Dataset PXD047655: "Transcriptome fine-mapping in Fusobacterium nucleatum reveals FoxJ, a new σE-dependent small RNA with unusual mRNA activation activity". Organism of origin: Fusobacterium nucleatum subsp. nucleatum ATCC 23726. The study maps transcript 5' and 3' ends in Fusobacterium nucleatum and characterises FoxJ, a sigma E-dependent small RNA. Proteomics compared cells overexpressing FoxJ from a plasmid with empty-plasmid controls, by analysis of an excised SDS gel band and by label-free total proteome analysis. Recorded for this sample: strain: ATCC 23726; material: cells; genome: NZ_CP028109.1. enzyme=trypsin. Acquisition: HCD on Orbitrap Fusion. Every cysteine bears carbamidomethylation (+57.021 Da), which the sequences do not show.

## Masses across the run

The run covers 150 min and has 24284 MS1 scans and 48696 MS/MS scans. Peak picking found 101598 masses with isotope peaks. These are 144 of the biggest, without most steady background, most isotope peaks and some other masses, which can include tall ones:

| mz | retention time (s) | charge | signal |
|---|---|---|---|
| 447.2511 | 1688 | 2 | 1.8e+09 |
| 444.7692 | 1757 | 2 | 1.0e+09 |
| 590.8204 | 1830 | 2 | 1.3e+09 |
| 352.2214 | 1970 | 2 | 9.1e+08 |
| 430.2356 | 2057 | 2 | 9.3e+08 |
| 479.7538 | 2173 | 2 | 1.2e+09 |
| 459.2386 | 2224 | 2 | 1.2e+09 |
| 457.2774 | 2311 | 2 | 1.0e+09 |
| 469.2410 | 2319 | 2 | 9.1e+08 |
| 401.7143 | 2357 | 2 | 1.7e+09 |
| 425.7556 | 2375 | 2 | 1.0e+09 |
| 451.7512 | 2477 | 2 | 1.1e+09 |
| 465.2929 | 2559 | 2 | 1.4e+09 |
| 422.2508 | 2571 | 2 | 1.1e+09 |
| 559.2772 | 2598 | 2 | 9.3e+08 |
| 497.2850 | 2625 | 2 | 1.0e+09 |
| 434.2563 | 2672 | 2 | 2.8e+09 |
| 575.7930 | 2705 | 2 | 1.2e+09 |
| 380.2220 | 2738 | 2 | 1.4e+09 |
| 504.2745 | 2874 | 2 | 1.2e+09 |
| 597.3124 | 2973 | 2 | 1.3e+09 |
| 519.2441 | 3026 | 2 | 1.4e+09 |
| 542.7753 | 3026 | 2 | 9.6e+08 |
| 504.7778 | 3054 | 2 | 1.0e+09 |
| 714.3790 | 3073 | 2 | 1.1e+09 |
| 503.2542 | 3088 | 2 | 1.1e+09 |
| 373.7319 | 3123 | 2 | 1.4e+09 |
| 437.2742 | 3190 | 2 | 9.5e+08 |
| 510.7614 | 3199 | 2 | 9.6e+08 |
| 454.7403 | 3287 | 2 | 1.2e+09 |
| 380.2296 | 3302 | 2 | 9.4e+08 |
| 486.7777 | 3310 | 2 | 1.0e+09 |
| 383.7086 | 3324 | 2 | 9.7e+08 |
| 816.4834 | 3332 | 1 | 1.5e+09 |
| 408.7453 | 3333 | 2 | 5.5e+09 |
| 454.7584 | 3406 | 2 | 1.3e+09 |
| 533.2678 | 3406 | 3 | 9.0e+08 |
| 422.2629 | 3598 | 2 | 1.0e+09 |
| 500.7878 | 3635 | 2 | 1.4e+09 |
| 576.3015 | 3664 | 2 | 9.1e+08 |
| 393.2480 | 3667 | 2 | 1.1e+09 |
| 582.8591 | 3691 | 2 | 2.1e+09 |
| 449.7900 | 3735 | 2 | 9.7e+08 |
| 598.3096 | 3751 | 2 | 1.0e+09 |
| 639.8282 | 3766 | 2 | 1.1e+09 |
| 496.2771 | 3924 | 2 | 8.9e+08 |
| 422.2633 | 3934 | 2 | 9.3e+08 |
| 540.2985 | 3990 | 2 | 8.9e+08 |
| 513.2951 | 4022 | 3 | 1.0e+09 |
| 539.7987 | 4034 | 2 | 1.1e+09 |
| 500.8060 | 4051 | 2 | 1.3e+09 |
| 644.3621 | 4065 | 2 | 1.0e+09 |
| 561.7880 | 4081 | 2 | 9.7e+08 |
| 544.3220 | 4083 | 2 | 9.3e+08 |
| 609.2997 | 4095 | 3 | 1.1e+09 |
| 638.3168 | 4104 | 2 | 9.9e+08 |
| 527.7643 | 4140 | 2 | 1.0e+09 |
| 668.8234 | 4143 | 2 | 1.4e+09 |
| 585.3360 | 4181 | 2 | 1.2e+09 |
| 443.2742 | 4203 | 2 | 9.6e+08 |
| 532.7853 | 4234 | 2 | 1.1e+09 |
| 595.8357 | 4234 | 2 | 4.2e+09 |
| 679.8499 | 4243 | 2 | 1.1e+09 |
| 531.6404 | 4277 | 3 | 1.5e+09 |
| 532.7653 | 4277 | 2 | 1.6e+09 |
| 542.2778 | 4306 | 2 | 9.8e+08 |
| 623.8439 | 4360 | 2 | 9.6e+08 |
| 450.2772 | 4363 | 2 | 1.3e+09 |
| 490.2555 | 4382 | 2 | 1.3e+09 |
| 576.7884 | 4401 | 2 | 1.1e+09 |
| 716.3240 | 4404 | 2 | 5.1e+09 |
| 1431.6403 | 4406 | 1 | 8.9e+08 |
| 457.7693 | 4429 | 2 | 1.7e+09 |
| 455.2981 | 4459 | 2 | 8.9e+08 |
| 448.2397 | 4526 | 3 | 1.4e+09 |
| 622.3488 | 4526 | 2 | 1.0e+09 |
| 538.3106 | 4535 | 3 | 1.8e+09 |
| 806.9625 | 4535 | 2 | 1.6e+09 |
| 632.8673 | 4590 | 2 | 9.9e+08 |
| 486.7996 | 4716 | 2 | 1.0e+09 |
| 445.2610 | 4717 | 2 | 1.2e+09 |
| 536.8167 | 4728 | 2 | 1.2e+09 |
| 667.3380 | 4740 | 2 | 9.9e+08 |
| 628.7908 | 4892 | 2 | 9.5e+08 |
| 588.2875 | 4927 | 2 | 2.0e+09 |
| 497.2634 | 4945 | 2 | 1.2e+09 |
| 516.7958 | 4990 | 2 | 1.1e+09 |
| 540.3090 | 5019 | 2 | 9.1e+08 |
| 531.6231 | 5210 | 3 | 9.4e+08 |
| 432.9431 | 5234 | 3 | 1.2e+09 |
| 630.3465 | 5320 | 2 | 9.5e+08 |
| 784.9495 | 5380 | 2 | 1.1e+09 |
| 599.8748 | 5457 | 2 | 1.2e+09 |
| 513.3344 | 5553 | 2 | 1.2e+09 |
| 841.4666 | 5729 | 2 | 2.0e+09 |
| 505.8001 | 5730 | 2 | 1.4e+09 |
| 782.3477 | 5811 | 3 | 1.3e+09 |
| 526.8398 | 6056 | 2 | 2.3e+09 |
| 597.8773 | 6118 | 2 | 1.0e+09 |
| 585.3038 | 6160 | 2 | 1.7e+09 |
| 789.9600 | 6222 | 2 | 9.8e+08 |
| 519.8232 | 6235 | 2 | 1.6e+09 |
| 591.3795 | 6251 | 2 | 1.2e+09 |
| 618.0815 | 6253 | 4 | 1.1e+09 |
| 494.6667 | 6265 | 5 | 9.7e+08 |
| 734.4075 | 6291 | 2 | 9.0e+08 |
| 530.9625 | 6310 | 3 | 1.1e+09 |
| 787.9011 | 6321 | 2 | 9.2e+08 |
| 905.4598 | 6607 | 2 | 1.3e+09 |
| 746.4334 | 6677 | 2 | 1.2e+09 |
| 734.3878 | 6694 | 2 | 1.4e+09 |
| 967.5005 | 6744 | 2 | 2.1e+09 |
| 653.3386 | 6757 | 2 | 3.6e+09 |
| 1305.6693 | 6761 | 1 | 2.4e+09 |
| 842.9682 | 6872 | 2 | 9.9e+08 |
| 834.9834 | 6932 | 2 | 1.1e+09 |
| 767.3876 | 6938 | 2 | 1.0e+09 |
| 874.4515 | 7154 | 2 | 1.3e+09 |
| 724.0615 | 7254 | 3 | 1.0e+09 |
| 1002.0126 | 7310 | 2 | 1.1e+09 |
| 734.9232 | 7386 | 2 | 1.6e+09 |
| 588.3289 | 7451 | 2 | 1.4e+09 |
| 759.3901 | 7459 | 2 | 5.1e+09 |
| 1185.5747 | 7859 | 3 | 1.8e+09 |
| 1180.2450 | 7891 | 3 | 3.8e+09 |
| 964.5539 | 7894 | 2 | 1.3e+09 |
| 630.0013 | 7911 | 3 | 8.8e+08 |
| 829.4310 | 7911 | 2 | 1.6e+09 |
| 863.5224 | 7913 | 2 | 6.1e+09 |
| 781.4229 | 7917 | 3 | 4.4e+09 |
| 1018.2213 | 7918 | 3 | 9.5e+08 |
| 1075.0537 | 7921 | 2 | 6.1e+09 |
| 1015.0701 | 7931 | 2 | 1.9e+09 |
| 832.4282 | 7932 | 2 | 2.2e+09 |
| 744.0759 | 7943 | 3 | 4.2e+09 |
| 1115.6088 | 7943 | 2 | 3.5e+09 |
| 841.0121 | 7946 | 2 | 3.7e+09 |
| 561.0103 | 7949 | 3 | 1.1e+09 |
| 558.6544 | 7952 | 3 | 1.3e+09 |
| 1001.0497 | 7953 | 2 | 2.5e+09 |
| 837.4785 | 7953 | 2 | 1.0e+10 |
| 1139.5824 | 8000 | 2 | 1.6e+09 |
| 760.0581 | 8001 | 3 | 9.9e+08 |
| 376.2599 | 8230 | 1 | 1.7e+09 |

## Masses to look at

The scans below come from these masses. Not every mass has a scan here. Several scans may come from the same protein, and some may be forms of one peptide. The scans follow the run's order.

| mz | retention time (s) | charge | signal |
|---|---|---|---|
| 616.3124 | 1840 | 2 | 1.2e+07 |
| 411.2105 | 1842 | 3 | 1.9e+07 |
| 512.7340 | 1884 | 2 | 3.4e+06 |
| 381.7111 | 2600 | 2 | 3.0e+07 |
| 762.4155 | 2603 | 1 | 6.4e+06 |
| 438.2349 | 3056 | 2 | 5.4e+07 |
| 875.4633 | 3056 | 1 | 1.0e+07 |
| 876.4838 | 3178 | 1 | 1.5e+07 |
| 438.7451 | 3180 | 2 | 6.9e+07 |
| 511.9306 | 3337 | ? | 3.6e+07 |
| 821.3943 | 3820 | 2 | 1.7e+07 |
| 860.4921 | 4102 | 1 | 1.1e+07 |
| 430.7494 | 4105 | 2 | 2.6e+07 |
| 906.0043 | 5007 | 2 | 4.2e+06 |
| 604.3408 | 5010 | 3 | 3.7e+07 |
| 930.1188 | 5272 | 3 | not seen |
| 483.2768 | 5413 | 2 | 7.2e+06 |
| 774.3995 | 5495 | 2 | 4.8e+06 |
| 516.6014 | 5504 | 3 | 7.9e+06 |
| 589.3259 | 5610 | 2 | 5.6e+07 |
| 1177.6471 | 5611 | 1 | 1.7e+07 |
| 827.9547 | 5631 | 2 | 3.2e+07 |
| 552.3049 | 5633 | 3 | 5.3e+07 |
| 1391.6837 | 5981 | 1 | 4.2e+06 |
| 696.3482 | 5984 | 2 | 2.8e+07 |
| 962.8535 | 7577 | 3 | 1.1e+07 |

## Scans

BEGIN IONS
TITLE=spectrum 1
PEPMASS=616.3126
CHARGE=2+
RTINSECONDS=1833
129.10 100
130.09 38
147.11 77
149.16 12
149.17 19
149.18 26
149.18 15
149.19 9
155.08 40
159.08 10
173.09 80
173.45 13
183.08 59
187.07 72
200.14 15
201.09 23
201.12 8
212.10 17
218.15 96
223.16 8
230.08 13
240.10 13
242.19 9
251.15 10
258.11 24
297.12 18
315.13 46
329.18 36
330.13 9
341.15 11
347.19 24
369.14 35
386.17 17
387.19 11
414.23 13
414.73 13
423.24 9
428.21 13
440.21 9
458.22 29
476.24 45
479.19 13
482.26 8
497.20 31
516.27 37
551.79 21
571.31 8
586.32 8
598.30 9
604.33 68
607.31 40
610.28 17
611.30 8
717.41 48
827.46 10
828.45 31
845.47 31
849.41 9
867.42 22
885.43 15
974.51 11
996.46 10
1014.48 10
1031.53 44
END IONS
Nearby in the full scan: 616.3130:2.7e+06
Proposed peptide: EAGEQLKEEAK (prob. 99%)
Matched peaks: y1-H2O (129.10), y1-NH3 (130.09), y1 (147.11), internal GE-CO (159.08), a2 (173.09), b2-H2O (183.08), internal GE (187.07), y2-H2O (200.14), b2 (201.09), y2-NH3 (201.12), y2 (218.15), b3-H2O (240.10), internal LK (242.19), b3 (258.11), internal GEQ-H2O (297.12), internal GEQ (315.13), y3-H2O (329.18), internal EEA (330.13), y3 (347.19), b4-H2O (369.14), internal AGEQ (386.17), internal KEE (387.19), y7-H2O^2 (414.23), y7-NH3^2 (414.73), y7^2 (423.24), internal GEQL (428.21), y4-H2O (458.22), y4 (476.24), b5-H2O (497.20), y9^2 (516.27), y10^2 (551.79), y5-H2O (586.32), y5 (604.33), prec-H2O^2 (607.31), b6-H2O (610.28), y6 (717.41), y7-H2O (827.46), y7-NH3 (828.45), y7 (845.47), b8-H2O (867.42), b8 (885.43), y8 (974.51), b9-H2O (996.46), b9 (1014.48), y9 (1031.53)

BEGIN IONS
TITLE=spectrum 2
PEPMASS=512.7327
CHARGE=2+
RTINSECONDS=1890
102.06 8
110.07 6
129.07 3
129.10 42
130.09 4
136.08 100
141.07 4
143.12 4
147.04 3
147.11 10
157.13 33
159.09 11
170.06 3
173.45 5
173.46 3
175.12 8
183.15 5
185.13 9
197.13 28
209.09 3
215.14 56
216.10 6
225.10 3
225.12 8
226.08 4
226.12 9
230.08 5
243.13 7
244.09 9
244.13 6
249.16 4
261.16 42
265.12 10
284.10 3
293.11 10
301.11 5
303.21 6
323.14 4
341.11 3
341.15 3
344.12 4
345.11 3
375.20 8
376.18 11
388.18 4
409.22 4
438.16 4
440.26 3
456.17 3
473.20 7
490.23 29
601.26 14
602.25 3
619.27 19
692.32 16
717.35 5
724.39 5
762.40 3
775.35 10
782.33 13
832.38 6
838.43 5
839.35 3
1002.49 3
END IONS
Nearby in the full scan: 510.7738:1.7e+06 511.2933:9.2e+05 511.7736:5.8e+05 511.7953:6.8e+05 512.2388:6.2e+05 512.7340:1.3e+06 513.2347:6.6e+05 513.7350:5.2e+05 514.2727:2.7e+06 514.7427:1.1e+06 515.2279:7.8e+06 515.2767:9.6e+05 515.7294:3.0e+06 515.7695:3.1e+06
Proposed peptide: ELYENN[Deamidated]NK (prob. 90%); alternatively ELYEN[Deamidated]NNK (prob. 5%)
The peaks do not settle the modification site.
Matched peaks (first sequence): a1 (102.06), y1-H2O (129.10), y1-NH3 (130.09), immonium Y (136.08), y1 (147.11), a2 (215.14), internal EN-CO (216.10), b2-H2O (225.12), internal EN-H2O (226.08), internal NN[Deamidated] (230.08), b2 (243.13), internal EN (244.09), y2-NH3 (244.13), y2 (261.16), internal YE-CO (265.12), internal YE (293.11), internal NN[Deamidated]N (344.12), y3 (376.18), b3-H2O (388.18), y4-NH3 (473.20), y4 (490.23), y5-H2O (601.26), y5-NH3 (602.25), y5 (619.27), y6 (782.33)

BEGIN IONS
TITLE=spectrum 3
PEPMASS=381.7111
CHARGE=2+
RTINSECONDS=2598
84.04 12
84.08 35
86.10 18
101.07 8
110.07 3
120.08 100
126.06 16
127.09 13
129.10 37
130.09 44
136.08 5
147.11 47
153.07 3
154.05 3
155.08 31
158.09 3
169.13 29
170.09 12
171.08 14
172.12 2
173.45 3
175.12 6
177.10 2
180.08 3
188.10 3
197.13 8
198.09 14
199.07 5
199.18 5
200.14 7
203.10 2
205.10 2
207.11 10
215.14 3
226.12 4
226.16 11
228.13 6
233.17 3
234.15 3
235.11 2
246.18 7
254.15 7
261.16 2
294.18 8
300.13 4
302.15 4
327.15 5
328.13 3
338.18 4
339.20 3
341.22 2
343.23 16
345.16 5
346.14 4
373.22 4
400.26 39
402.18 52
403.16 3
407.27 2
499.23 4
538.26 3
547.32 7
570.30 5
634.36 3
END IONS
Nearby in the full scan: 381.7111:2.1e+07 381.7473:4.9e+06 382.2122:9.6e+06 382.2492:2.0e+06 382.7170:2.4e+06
Proposed peptide: QSFGPVK (prob. 99%)
Matched peaks: immonium Q-NH3 (84.04), immonium K-NH3 (84.08), a1 (101.07), immonium F (120.08), internal GP-CO (127.09), y1-H2O (129.10), y1-NH3 (130.09), y1 (147.11), internal GP (155.08), internal PV-CO (169.13), internal FG-CO (177.10), a2 (188.10), internal PV (197.13), b2-H2O (198.09), b2-NH3 (199.07), internal FG (205.10), internal SF-CO (207.11), internal SF (235.11), y2 (246.18), internal GPV (254.15), internal FGP (302.15), y3 (343.23), b3-H2O (345.16), b3-NH3 (346.14), y4 (400.26), b4-H2O (402.18), b4-NH3 (403.16), b5-H2O (499.23), y5 (547.32), y6 (634.36)

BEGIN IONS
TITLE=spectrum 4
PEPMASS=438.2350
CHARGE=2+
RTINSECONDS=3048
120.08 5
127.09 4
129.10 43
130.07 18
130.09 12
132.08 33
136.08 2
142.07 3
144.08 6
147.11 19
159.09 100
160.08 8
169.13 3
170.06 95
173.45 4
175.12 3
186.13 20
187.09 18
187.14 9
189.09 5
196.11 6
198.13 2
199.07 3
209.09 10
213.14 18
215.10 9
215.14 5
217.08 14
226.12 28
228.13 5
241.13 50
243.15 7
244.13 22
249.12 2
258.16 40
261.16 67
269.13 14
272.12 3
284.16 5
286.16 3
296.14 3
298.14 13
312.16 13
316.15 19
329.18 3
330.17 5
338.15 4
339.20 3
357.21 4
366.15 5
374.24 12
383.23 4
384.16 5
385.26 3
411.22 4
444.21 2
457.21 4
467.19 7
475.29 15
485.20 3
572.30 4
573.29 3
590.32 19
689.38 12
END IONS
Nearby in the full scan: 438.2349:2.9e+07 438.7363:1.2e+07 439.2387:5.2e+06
Proposed peptide: WVDTINK (prob. 99%)
Matched peaks: y1-H2O (129.10), y1-NH3 (130.09), y1 (147.11), immonium W (159.09), y2-H2O (243.15), y2-NH3 (244.13), a2 (258.16), y2 (261.16), b2 (286.16), internal VDT-H2O (298.14), internal DTI-H2O (312.16), internal VDT (316.15), internal TIN (329.18), internal DTI (330.17), y3-NH3 (357.21), y3 (374.24), internal DTIN (444.21), y4 (475.29), y5-H2O (572.30), y5-NH3 (573.29), y5 (590.32), y6 (689.38)

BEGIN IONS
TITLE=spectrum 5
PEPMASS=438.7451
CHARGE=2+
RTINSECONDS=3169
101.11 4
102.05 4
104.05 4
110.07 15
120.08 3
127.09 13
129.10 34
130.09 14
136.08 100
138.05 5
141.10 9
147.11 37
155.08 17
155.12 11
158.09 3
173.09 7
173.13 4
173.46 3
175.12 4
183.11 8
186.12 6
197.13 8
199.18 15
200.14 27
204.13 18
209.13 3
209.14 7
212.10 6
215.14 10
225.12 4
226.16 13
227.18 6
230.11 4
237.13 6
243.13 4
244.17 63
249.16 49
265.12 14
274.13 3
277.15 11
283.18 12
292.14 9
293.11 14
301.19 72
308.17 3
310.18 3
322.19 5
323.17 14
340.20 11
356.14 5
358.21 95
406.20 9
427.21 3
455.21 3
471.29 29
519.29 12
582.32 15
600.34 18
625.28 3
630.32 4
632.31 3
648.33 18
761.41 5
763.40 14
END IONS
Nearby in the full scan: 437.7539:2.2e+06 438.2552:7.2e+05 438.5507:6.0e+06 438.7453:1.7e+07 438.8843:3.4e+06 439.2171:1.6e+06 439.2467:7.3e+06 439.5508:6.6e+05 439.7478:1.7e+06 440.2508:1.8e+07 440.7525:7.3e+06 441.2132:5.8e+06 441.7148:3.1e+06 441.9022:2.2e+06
Proposed peptide: IYEIGPGK (prob. 99%)
Matched peaks: immonium K (101.11), immonium E (102.05), internal GP-CO (127.09), y1-H2O (129.10), y1-NH3 (130.09), immonium Y (136.08), y1 (147.11), internal GP (155.08), y2-H2O (186.12), y2 (204.13), internal GPG (212.10), internal EI-CO (215.14), internal EI-H2O (225.12), internal EI (243.13), a2 (249.16), internal YE-CO (265.12), b2 (277.15), y3-H2O (283.18), internal YE (293.11), y3 (301.19), y4-H2O (340.20), y4 (358.21), y5 (471.29), y6-H2O (582.32), y6 (600.34), y7 (763.40)

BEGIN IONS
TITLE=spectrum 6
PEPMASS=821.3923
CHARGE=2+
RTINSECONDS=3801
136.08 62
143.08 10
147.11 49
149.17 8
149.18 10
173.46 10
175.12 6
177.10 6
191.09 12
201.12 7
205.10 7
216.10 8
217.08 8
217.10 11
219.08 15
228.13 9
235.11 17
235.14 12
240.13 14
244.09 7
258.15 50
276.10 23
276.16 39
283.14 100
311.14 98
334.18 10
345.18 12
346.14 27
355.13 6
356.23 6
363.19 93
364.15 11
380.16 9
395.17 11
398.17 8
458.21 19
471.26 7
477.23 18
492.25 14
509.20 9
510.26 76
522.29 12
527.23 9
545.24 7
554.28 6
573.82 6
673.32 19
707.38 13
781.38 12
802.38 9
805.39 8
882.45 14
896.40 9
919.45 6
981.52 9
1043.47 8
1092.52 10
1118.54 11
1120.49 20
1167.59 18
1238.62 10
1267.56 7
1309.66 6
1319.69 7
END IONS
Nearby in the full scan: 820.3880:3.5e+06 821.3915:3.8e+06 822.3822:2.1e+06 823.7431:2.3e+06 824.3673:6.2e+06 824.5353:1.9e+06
Proposed peptide: KVQDQFDGSDFVEK (prob. 99%)
Matched peaks: y1 (147.11), y2-H2O (258.15), y2 (276.16), b3 (356.23), b4 (471.26), y4 (522.29), y7 (781.38), y8 (896.40), y9 (1043.47), b10 (1120.49), b11 (1267.56)
Likely interfering peptide: SMGFVAQNTNISNEK [z=2] - b2 (219.08), b3 (276.10), y4 (477.23), y8 (919.45), y10 (1118.54)

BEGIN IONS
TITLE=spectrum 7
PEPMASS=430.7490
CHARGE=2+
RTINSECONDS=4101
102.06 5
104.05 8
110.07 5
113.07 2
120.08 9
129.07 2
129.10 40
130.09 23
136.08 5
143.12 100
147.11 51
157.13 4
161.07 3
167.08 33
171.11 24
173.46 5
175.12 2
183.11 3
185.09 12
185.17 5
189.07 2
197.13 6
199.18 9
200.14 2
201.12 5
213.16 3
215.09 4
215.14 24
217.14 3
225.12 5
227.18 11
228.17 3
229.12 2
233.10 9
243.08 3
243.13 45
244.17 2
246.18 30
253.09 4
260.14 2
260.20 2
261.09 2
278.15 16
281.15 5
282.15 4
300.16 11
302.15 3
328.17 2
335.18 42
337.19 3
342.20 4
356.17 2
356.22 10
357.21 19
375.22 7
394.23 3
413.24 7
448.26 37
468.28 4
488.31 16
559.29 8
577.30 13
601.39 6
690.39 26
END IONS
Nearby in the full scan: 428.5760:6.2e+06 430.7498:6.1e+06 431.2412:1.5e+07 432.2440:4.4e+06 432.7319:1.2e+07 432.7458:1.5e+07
Proposed peptide: AVLEIGMK (prob. 90%)
Matched peaks: immonium E (102.06), immonium M (104.05), y1-H2O (129.10), y1-NH3 (130.09), a2 (143.12), y1 (147.11), internal GM-CO (161.07), b2 (171.11), internal VL-CO (185.17), internal GM (189.07), internal VL (213.16), internal LE-CO (215.14), internal LE-H2O (225.12), internal LE (243.13), y2-H2O (260.14), y2 (278.15), internal EIG-H2O (282.15), internal EIG (300.16), internal IGM (302.15), y3 (335.18), y6-NH3^2 (337.19), internal VLE (342.20), internal LEI (356.22), b4 (413.24), y4 (448.26), y5-H2O (559.29), y5 (577.30), y6 (690.39)

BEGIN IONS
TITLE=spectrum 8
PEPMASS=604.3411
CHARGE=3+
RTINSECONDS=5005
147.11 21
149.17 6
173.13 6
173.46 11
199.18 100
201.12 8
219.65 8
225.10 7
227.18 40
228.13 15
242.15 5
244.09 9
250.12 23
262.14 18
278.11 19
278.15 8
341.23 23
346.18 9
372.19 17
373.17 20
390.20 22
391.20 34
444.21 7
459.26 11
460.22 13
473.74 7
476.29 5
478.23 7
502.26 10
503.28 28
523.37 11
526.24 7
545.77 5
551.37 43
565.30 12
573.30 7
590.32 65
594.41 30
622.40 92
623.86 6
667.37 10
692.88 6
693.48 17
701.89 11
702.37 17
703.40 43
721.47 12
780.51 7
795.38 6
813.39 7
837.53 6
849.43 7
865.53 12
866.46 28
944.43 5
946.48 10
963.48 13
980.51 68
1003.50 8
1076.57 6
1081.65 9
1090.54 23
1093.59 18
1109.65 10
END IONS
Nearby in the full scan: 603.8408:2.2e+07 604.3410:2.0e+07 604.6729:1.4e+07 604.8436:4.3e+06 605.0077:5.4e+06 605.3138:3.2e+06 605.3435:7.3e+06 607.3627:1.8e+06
Proposed peptide: RALPLAVSGPFHSSLMK (prob. 70%); alternatively RAIPLAVSGPFHSSLMK (prob. 25%)
Leucine and isoleucine cannot be told apart here.
Matched peaks (first sequence): y1 (147.11), b4^2 (219.65), y2 (278.15), b3 (341.23), y8^2 (473.74), y9^2 (502.26), a5 (523.37), y10^2 (545.77), b5 (551.37), y5 (565.30), a6 (594.41), b6 (622.40), b12^2 (623.86), b13^2 (667.37), a7 (693.48), b14-H2O^2 (701.89), y6 (702.37), b7 (721.47), a9 (837.53), y7 (849.43), b9 (865.53), y8 (946.48), y9 (1003.50), a11 (1081.65), y10 (1090.54), b11 (1109.65)
Likely interfering peptide: ILNYLSLQDK [z=2] - b2 (227.18), y2 (262.14), y3 (390.20), y4 (503.28), y5 (590.32), y6 (703.40), y7 (866.46), y8 (980.51), y9 (1093.59)

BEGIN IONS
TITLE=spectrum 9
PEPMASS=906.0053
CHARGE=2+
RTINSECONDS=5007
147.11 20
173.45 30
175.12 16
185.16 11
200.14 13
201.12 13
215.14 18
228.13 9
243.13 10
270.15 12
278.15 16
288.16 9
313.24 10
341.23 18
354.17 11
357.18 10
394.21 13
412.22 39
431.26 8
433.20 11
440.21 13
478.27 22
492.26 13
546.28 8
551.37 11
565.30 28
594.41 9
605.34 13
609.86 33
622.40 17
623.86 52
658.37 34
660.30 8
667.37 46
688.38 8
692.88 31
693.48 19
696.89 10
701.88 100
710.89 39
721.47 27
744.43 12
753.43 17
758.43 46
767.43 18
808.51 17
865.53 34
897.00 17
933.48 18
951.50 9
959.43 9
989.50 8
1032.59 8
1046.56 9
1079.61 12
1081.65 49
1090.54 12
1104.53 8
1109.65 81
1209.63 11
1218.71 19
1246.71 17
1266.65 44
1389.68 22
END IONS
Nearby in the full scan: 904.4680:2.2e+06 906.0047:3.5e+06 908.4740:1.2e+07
Proposed peptide: RALPLAVSGPFHSSLMK (prob. 70%); alternatively RAIPLAVSGPFHSSLMK (prob. 25%)
Leucine and isoleucine cannot be told apart here.
Matched peaks (first sequence): y1 (147.11), internal SL (201.12), internal SSL-H2O (270.15), y2 (278.15), internal SSL (288.16), a3 (313.24), b3 (341.23), y4 (478.27), b5 (551.37), y5 (565.30), a6 (594.41), b6 (622.40), b12^2 (623.86), b13-H2O^2 (658.37), b13^2 (667.37), a7 (693.48), b14-H2O^2 (701.88), b14^2 (710.89), b7 (721.47), b15-H2O^2 (758.43), b15^2 (767.43), b8 (808.51), b9 (865.53), prec-H2O^2 (897.00), a11 (1081.65), y10 (1090.54), b11 (1109.65), a12 (1218.71), b12 (1246.71)

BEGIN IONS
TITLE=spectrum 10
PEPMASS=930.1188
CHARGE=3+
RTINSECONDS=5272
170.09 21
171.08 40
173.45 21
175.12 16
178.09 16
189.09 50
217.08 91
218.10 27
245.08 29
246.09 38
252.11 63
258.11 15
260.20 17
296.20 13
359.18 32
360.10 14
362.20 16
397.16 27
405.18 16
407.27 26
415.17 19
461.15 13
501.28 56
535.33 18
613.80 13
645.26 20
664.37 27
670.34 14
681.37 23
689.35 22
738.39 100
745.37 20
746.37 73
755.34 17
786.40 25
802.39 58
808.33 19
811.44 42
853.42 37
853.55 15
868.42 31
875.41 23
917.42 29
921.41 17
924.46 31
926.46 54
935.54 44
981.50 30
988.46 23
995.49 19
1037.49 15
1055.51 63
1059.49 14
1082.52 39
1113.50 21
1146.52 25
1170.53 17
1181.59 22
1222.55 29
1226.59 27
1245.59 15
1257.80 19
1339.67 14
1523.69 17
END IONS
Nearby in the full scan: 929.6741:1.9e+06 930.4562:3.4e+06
Proposed peptide: none found

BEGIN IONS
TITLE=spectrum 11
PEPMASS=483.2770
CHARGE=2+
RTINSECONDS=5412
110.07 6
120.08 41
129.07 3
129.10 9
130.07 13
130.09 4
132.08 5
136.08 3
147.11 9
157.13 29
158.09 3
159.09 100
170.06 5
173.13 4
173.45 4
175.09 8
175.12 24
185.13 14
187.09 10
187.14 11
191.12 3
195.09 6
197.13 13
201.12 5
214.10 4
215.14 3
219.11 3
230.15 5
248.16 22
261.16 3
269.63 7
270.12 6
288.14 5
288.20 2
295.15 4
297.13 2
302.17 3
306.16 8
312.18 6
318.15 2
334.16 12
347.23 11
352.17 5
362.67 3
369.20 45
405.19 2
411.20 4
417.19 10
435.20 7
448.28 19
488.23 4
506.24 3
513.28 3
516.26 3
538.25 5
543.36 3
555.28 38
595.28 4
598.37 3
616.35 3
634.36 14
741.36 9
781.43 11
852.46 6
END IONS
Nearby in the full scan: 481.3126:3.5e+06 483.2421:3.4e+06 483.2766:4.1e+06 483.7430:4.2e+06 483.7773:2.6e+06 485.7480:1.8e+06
Proposed peptide: LAFWTVTK (prob. 99%)
Matched peaks: immonium F (120.08), y1-H2O (129.10), y1-NH3 (130.09), y1 (147.11), a2 (157.13), immonium W (159.09), internal TV-CO (173.13), b2 (185.13), internal AF-CO (191.12), internal TV (201.12), internal AF (219.11), y2-H2O (230.15), y2 (248.16), internal WT-H2O (270.12), internal WT (288.14), internal TVT (302.17), internal FW-CO (306.16), internal FW (334.16), y3 (347.23), internal AFW (405.19), internal FWT-H2O (417.19), internal FWT (435.20), y4 (448.28), internal AFWT (506.24), y5-H2O (616.35), y5 (634.36), y6 (781.43), y7 (852.46)

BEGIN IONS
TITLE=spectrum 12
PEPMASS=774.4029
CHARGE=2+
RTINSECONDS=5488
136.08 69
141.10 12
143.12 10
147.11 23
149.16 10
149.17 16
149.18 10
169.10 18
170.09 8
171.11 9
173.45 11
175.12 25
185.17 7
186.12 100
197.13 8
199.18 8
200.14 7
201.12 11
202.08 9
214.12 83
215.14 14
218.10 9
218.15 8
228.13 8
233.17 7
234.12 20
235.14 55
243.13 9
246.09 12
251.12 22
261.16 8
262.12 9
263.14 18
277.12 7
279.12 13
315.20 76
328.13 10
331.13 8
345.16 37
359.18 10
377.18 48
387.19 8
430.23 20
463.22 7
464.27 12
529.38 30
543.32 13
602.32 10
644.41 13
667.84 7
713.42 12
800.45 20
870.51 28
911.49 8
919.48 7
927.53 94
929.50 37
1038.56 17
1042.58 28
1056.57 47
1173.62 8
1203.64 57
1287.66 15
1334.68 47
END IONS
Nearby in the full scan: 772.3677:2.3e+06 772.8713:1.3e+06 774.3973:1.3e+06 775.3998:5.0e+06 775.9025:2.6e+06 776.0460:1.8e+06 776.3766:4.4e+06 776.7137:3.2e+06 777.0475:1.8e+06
Proposed peptide: NVMFEGPEDLLKR (prob. 90%)
Matched peaks: y1 (175.12), a2 (186.12), b2 (214.12), internal MF-CO (251.12), internal FE (277.12), internal MF (279.12), b3-NH3 (328.13), b3 (345.16), y8^2 (464.27), y4 (529.38), y10^2 (602.32), y5 (644.41), y11^2 (667.84), y7 (870.51), y8 (927.53), y9-H2O (1038.56), y9 (1056.57), y10 (1203.64), y11 (1334.68)
Likely interfering peptide: YVNMIESGIIDPAK [z=2] - y1 (147.11), y2 (218.15), b2 (263.14), y3 (315.20), b3 (377.18), y4 (430.23), y5 (543.32), y7 (713.42), y8 (800.45), y9 (929.50), y10 (1042.58), y11 (1173.62), y12 (1287.66)

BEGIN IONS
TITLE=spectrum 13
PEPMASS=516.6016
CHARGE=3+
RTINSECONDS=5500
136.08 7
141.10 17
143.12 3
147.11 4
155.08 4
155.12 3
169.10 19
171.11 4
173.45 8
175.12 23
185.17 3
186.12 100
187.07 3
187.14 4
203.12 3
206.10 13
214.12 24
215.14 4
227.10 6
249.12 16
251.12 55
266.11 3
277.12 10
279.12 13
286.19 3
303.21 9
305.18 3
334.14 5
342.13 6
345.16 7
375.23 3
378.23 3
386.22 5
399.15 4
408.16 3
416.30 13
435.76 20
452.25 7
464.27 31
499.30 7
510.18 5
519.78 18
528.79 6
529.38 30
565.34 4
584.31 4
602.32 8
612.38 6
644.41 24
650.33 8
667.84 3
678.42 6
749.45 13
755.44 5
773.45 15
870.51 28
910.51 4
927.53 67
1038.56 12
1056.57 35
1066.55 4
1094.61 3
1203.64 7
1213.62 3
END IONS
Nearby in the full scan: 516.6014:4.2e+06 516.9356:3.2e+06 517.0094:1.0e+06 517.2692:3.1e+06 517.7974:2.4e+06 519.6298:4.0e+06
The same neutral mass as scan 12, in a different charge state and at about the same time. The peaks in common include scan 12's y5, y7, y8, y8^2, y9, y10, y10^2 and y11^2.
Proposed peptide: NVMFEGPEDLLKR (prob. 99%)
Matched peaks: internal GP (155.08), y1 (175.12), a2 (186.12), internal EG (187.07), b2 (214.12), internal PE (227.10), internal FE-CO (249.12), internal MF-CO (251.12), internal FE (277.12), internal MF (279.12), y2-NH3 (286.19), y2 (303.21), internal FEG (334.14), internal PED (342.13), b3 (345.16), y6-H2O^2 (378.23), internal GPED (399.15), internal MFE (408.16), y3 (416.30), y7^2 (435.76), y8^2 (464.27), y9-H2O^2 (519.78), y9^2 (528.79), y4 (529.38), y10^2 (602.32), y5 (644.41), y11^2 (667.84), y6-H2O (755.44), y6 (773.45), y7 (870.51), y8-NH3 (910.51), y8 (927.53), y9-H2O (1038.56), y9 (1056.57), y10 (1203.64)

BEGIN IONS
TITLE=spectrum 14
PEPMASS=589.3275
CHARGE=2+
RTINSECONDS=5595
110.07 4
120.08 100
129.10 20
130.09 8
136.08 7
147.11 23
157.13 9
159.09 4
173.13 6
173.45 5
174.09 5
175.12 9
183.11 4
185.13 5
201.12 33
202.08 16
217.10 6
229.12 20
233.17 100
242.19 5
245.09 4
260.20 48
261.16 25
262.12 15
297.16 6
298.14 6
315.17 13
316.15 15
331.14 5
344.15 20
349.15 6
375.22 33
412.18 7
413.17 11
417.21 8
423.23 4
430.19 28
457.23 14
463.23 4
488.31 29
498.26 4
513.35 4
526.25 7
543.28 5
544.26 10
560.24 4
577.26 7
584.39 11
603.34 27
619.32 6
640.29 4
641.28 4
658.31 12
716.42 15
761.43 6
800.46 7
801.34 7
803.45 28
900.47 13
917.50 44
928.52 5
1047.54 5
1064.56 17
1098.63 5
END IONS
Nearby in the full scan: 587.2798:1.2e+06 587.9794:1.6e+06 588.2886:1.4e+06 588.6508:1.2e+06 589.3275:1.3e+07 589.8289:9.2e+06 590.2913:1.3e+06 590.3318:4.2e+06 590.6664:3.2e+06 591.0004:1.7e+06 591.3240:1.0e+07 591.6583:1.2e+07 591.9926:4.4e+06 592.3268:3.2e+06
Proposed peptide: IFNSLDIDLK (prob. 99%)
Matched peaks: immonium F (120.08), y1-H2O (129.10), y1-NH3 (130.09), y1 (147.11), internal SL-CO (173.13), internal NS-CO (174.09), internal SL-H2O (183.11), internal SL (201.12), internal NS (202.08), internal LD (229.12), a2 (233.17), y2-H2O (242.19), y2 (260.20), b2 (261.16), internal FN (262.12), internal NSL-H2O (297.16), internal SLD-H2O (298.14), internal NSL (315.17), internal SLD (316.15), internal FNS-H2O (331.14), internal DID (344.15), internal FNS (349.15), y3 (375.22), internal NSLD (430.19), internal LDID (457.23), y4 (488.31), y5 (603.34), y6 (716.42), y7 (803.45), y8-NH3 (900.47), y8 (917.50), y9-NH3 (1047.54), y9 (1064.56)

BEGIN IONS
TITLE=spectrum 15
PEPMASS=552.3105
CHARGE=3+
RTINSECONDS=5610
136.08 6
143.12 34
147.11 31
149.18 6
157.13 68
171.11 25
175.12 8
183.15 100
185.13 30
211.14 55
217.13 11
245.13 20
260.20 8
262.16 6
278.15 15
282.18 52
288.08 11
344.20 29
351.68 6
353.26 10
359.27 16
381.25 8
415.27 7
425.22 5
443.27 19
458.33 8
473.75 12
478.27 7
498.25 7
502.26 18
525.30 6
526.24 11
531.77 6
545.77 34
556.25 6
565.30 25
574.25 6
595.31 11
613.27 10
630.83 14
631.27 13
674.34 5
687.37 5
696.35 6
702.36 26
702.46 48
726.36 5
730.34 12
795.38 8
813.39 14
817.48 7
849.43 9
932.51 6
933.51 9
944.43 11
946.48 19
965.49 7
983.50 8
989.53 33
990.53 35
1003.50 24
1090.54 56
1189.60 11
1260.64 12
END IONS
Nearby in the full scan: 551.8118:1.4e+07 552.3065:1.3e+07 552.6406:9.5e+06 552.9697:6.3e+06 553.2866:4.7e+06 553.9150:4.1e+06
Proposed peptide: ALPLAVSGPFHSSLMK (prob. 75%); alternatively AIPLAVSGPFHSSLMK (prob. 15%)
Leucine and isoleucine cannot be told apart here.
Matched peaks (first sequence): internal AV-CO (143.12), y1 (147.11), a2 (157.13), internal AV (171.11), internal LP-CO (183.15), b2 (185.13), internal LP (211.14), internal PF-CO (217.13), internal PF (245.13), y2 (278.15), b3 (282.18), y6^2 (351.68), internal PLAV (381.25), y7^2 (425.22), y8^2 (473.75), y4 (478.27), y9^2 (502.26), internal PLAVSG (525.30), y10^2 (545.77), internal PFHSS (556.25), y5 (565.30), y11^2 (595.31), y12^2 (630.83), y13^2 (687.37), y6 (702.36), y7 (849.43), y8 (946.48), y9 (1003.50), y10 (1090.54), y11 (1189.60), y12 (1260.64)

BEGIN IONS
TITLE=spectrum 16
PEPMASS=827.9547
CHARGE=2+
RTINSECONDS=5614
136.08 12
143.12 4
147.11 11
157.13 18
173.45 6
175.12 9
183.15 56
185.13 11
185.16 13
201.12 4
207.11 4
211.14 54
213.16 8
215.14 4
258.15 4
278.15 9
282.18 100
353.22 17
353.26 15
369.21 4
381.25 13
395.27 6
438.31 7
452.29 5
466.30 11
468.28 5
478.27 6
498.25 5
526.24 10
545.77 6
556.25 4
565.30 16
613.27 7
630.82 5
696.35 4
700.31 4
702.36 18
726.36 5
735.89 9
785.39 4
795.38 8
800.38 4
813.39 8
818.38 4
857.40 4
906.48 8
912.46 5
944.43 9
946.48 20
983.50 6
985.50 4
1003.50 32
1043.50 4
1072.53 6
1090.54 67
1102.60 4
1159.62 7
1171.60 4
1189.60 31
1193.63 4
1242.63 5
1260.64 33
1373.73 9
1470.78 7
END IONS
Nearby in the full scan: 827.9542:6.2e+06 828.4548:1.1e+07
Proposed peptide: ALPLAVSGPFHSSLMK (prob. 70%); alternatively AIPLAVSGPFHSSLMK (prob. 25%)
Leucine and isoleucine cannot be told apart here.
Matched peaks (first sequence): y1 (147.11), a2 (157.13), internal LP-CO (183.15), b2 (185.13), internal SL (201.12), internal LP (211.14), internal AVS (258.15), y2 (278.15), b3 (282.18), internal PLAV (381.25), b4 (395.27), a5 (438.31), b5 (466.30), internal PLAVS (468.28), y4 (478.27), y10^2 (545.77), internal PFHSS (556.25), y5 (565.30), y12^2 (630.82), y6 (702.36), y14^2 (735.89), y8 (946.48), y9-H2O (985.50), y9 (1003.50), y10-H2O (1072.53), y10 (1090.54), b12-H2O (1159.62), y11-H2O (1171.60), y11 (1189.60), y12-H2O (1242.63), y12 (1260.64), y13 (1373.73), y14 (1470.78)

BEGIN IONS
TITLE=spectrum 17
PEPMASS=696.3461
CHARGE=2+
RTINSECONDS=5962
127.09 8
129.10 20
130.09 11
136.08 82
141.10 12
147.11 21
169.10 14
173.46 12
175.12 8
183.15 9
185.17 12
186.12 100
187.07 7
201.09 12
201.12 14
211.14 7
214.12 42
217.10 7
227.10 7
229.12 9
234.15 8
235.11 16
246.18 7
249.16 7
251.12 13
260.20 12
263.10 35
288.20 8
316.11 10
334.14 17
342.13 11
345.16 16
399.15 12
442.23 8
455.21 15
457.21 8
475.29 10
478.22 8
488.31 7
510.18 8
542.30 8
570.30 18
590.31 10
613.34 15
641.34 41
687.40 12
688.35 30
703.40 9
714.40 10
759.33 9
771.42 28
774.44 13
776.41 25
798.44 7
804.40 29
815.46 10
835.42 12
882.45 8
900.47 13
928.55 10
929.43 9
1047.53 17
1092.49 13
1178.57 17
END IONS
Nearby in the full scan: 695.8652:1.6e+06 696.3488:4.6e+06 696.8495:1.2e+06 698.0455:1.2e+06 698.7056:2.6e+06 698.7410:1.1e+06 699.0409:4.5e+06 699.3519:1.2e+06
Relative to scan 13, the neutral mass is about 156.11 Da lighter. Shared peaks include scan 13's b2 and b3. Shifted by that mass: scan 13's y2 to 147.11 (y1 here), y3 to 260.20 (y2 here), y5 to 488.31 (y4 here), y7 to 714.40 (y6 here), y8 to 771.42 (y7 here).
Proposed peptide: NVMFEGPEDLLK (prob. 99%)
Matched peaks: y1-H2O (129.10), y1-NH3 (130.09), y1 (147.11), a2 (186.12), b2 (214.12), y2 (260.20), internal FEG (334.14), internal PED (342.13), b3 (345.16), internal GPED (399.15), internal PEDL (455.21), y4 (488.31), y6 (714.40), y7 (771.42), y8-H2O (882.45), y8 (900.47), y9 (1047.53), y10 (1178.57)

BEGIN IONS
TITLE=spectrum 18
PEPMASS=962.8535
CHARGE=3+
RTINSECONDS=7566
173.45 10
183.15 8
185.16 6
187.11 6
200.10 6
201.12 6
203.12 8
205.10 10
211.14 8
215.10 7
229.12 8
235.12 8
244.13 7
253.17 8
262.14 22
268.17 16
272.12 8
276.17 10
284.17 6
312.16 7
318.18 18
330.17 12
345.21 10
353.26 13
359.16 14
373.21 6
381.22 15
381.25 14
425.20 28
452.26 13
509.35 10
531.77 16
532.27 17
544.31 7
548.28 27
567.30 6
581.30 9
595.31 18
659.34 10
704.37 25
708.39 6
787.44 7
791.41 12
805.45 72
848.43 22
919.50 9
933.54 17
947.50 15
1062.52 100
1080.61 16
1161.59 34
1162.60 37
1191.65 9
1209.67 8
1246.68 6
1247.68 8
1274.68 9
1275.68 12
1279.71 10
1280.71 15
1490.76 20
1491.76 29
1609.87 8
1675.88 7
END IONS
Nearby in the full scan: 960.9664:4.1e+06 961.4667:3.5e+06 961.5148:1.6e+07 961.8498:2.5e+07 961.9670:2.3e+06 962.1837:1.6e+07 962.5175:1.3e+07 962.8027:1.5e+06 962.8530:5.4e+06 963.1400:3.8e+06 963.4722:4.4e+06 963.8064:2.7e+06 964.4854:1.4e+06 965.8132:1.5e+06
Proposed peptide: IDINERTLSARLM[Oxidation]FHLQTILLEDK selected as M+1 (prob. 20%); alternatively ATDAFVSVVGKSITHTNAIKNAIENGAR selected as M+2 (prob. 15%)
Another sequence also explains some of the peaks.
Matched peaks (first sequence): a2 (201.12), b2 (229.12), y2-H2O (244.13), y2 (262.14), b10-H2O^2 (548.28), b20^2 (1191.65), y10 (1209.67)

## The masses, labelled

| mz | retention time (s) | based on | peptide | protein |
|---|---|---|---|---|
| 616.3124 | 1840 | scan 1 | EAGEQLKEEAK | fabD |
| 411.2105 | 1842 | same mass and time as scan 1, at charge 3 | EAGEQLKEEAK | fabD |
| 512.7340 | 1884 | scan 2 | ELYENN[Deamidated]NK (site uncertain) | fabD |
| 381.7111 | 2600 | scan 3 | QSFGPVK | fabD |
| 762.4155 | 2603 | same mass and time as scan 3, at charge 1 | QSFGPVK | fabD |
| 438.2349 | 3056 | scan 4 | WVDTINK | fabD |
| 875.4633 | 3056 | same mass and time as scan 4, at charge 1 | WVDTINK | fabD |
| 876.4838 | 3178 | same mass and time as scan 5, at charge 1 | IYEIGPGK | fabD |
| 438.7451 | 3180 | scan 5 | IYEIGPGK | fabD |
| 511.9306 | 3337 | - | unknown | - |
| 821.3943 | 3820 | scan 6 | KVQDQFDGSDFVEK | CbiG (D5R9Z4) |
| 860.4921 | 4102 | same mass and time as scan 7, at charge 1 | AVLEIGMK | - |
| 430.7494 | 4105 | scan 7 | AVLEIGMK | - |
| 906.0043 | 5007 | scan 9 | RALPLAVSGPFHSSLMK (I or L uncertain) | fabD |
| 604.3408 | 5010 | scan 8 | RALPLAVSGPFHSSLMK (I or L uncertain) | fabD |
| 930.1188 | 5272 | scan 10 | unknown | - |
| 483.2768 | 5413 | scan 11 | LAFWTVTK | CbiG (D5R9Z4) |
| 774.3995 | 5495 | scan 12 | NVMFEGPEDLLKR | fabD |
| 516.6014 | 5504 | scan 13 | NVMFEGPEDLLKR | fabD |
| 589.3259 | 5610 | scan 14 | IFNSLDIDLK | fabD |
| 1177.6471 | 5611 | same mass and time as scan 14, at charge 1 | IFNSLDIDLK | fabD |
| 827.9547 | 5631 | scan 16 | ALPLAVSGPFHSSLMK (I or L uncertain) | fabD |
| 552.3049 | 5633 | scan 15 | ALPLAVSGPFHSSLMK (I or L uncertain) | fabD |
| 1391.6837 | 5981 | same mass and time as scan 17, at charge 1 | NVMFEGPEDLLK | fabD |
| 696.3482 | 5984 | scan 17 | NVMFEGPEDLLK | fabD |
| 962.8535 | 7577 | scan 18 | IDINERTLSARLM[Oxidation]FHLQTILLEDK selected as M+1 (only a guess) | - |

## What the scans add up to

- Scans 1, 2, 3, 4, 5, 8, 9, 12, 13, 14, 15, 16 and 17: 10 peptides of Malonyl CoA-acyl carrier protein transacylase (fabD, D5RC76). These scans cover residues 21-28, 36-58, 187-214, 247-260 and 269-276 of its 299 residues.
- Scans 6 and 11: 2 peptides of CbiG (HMPREF0397_0029, D5R9Z4). These scans cover residues 3-10 and 278-291 of its 337 residues.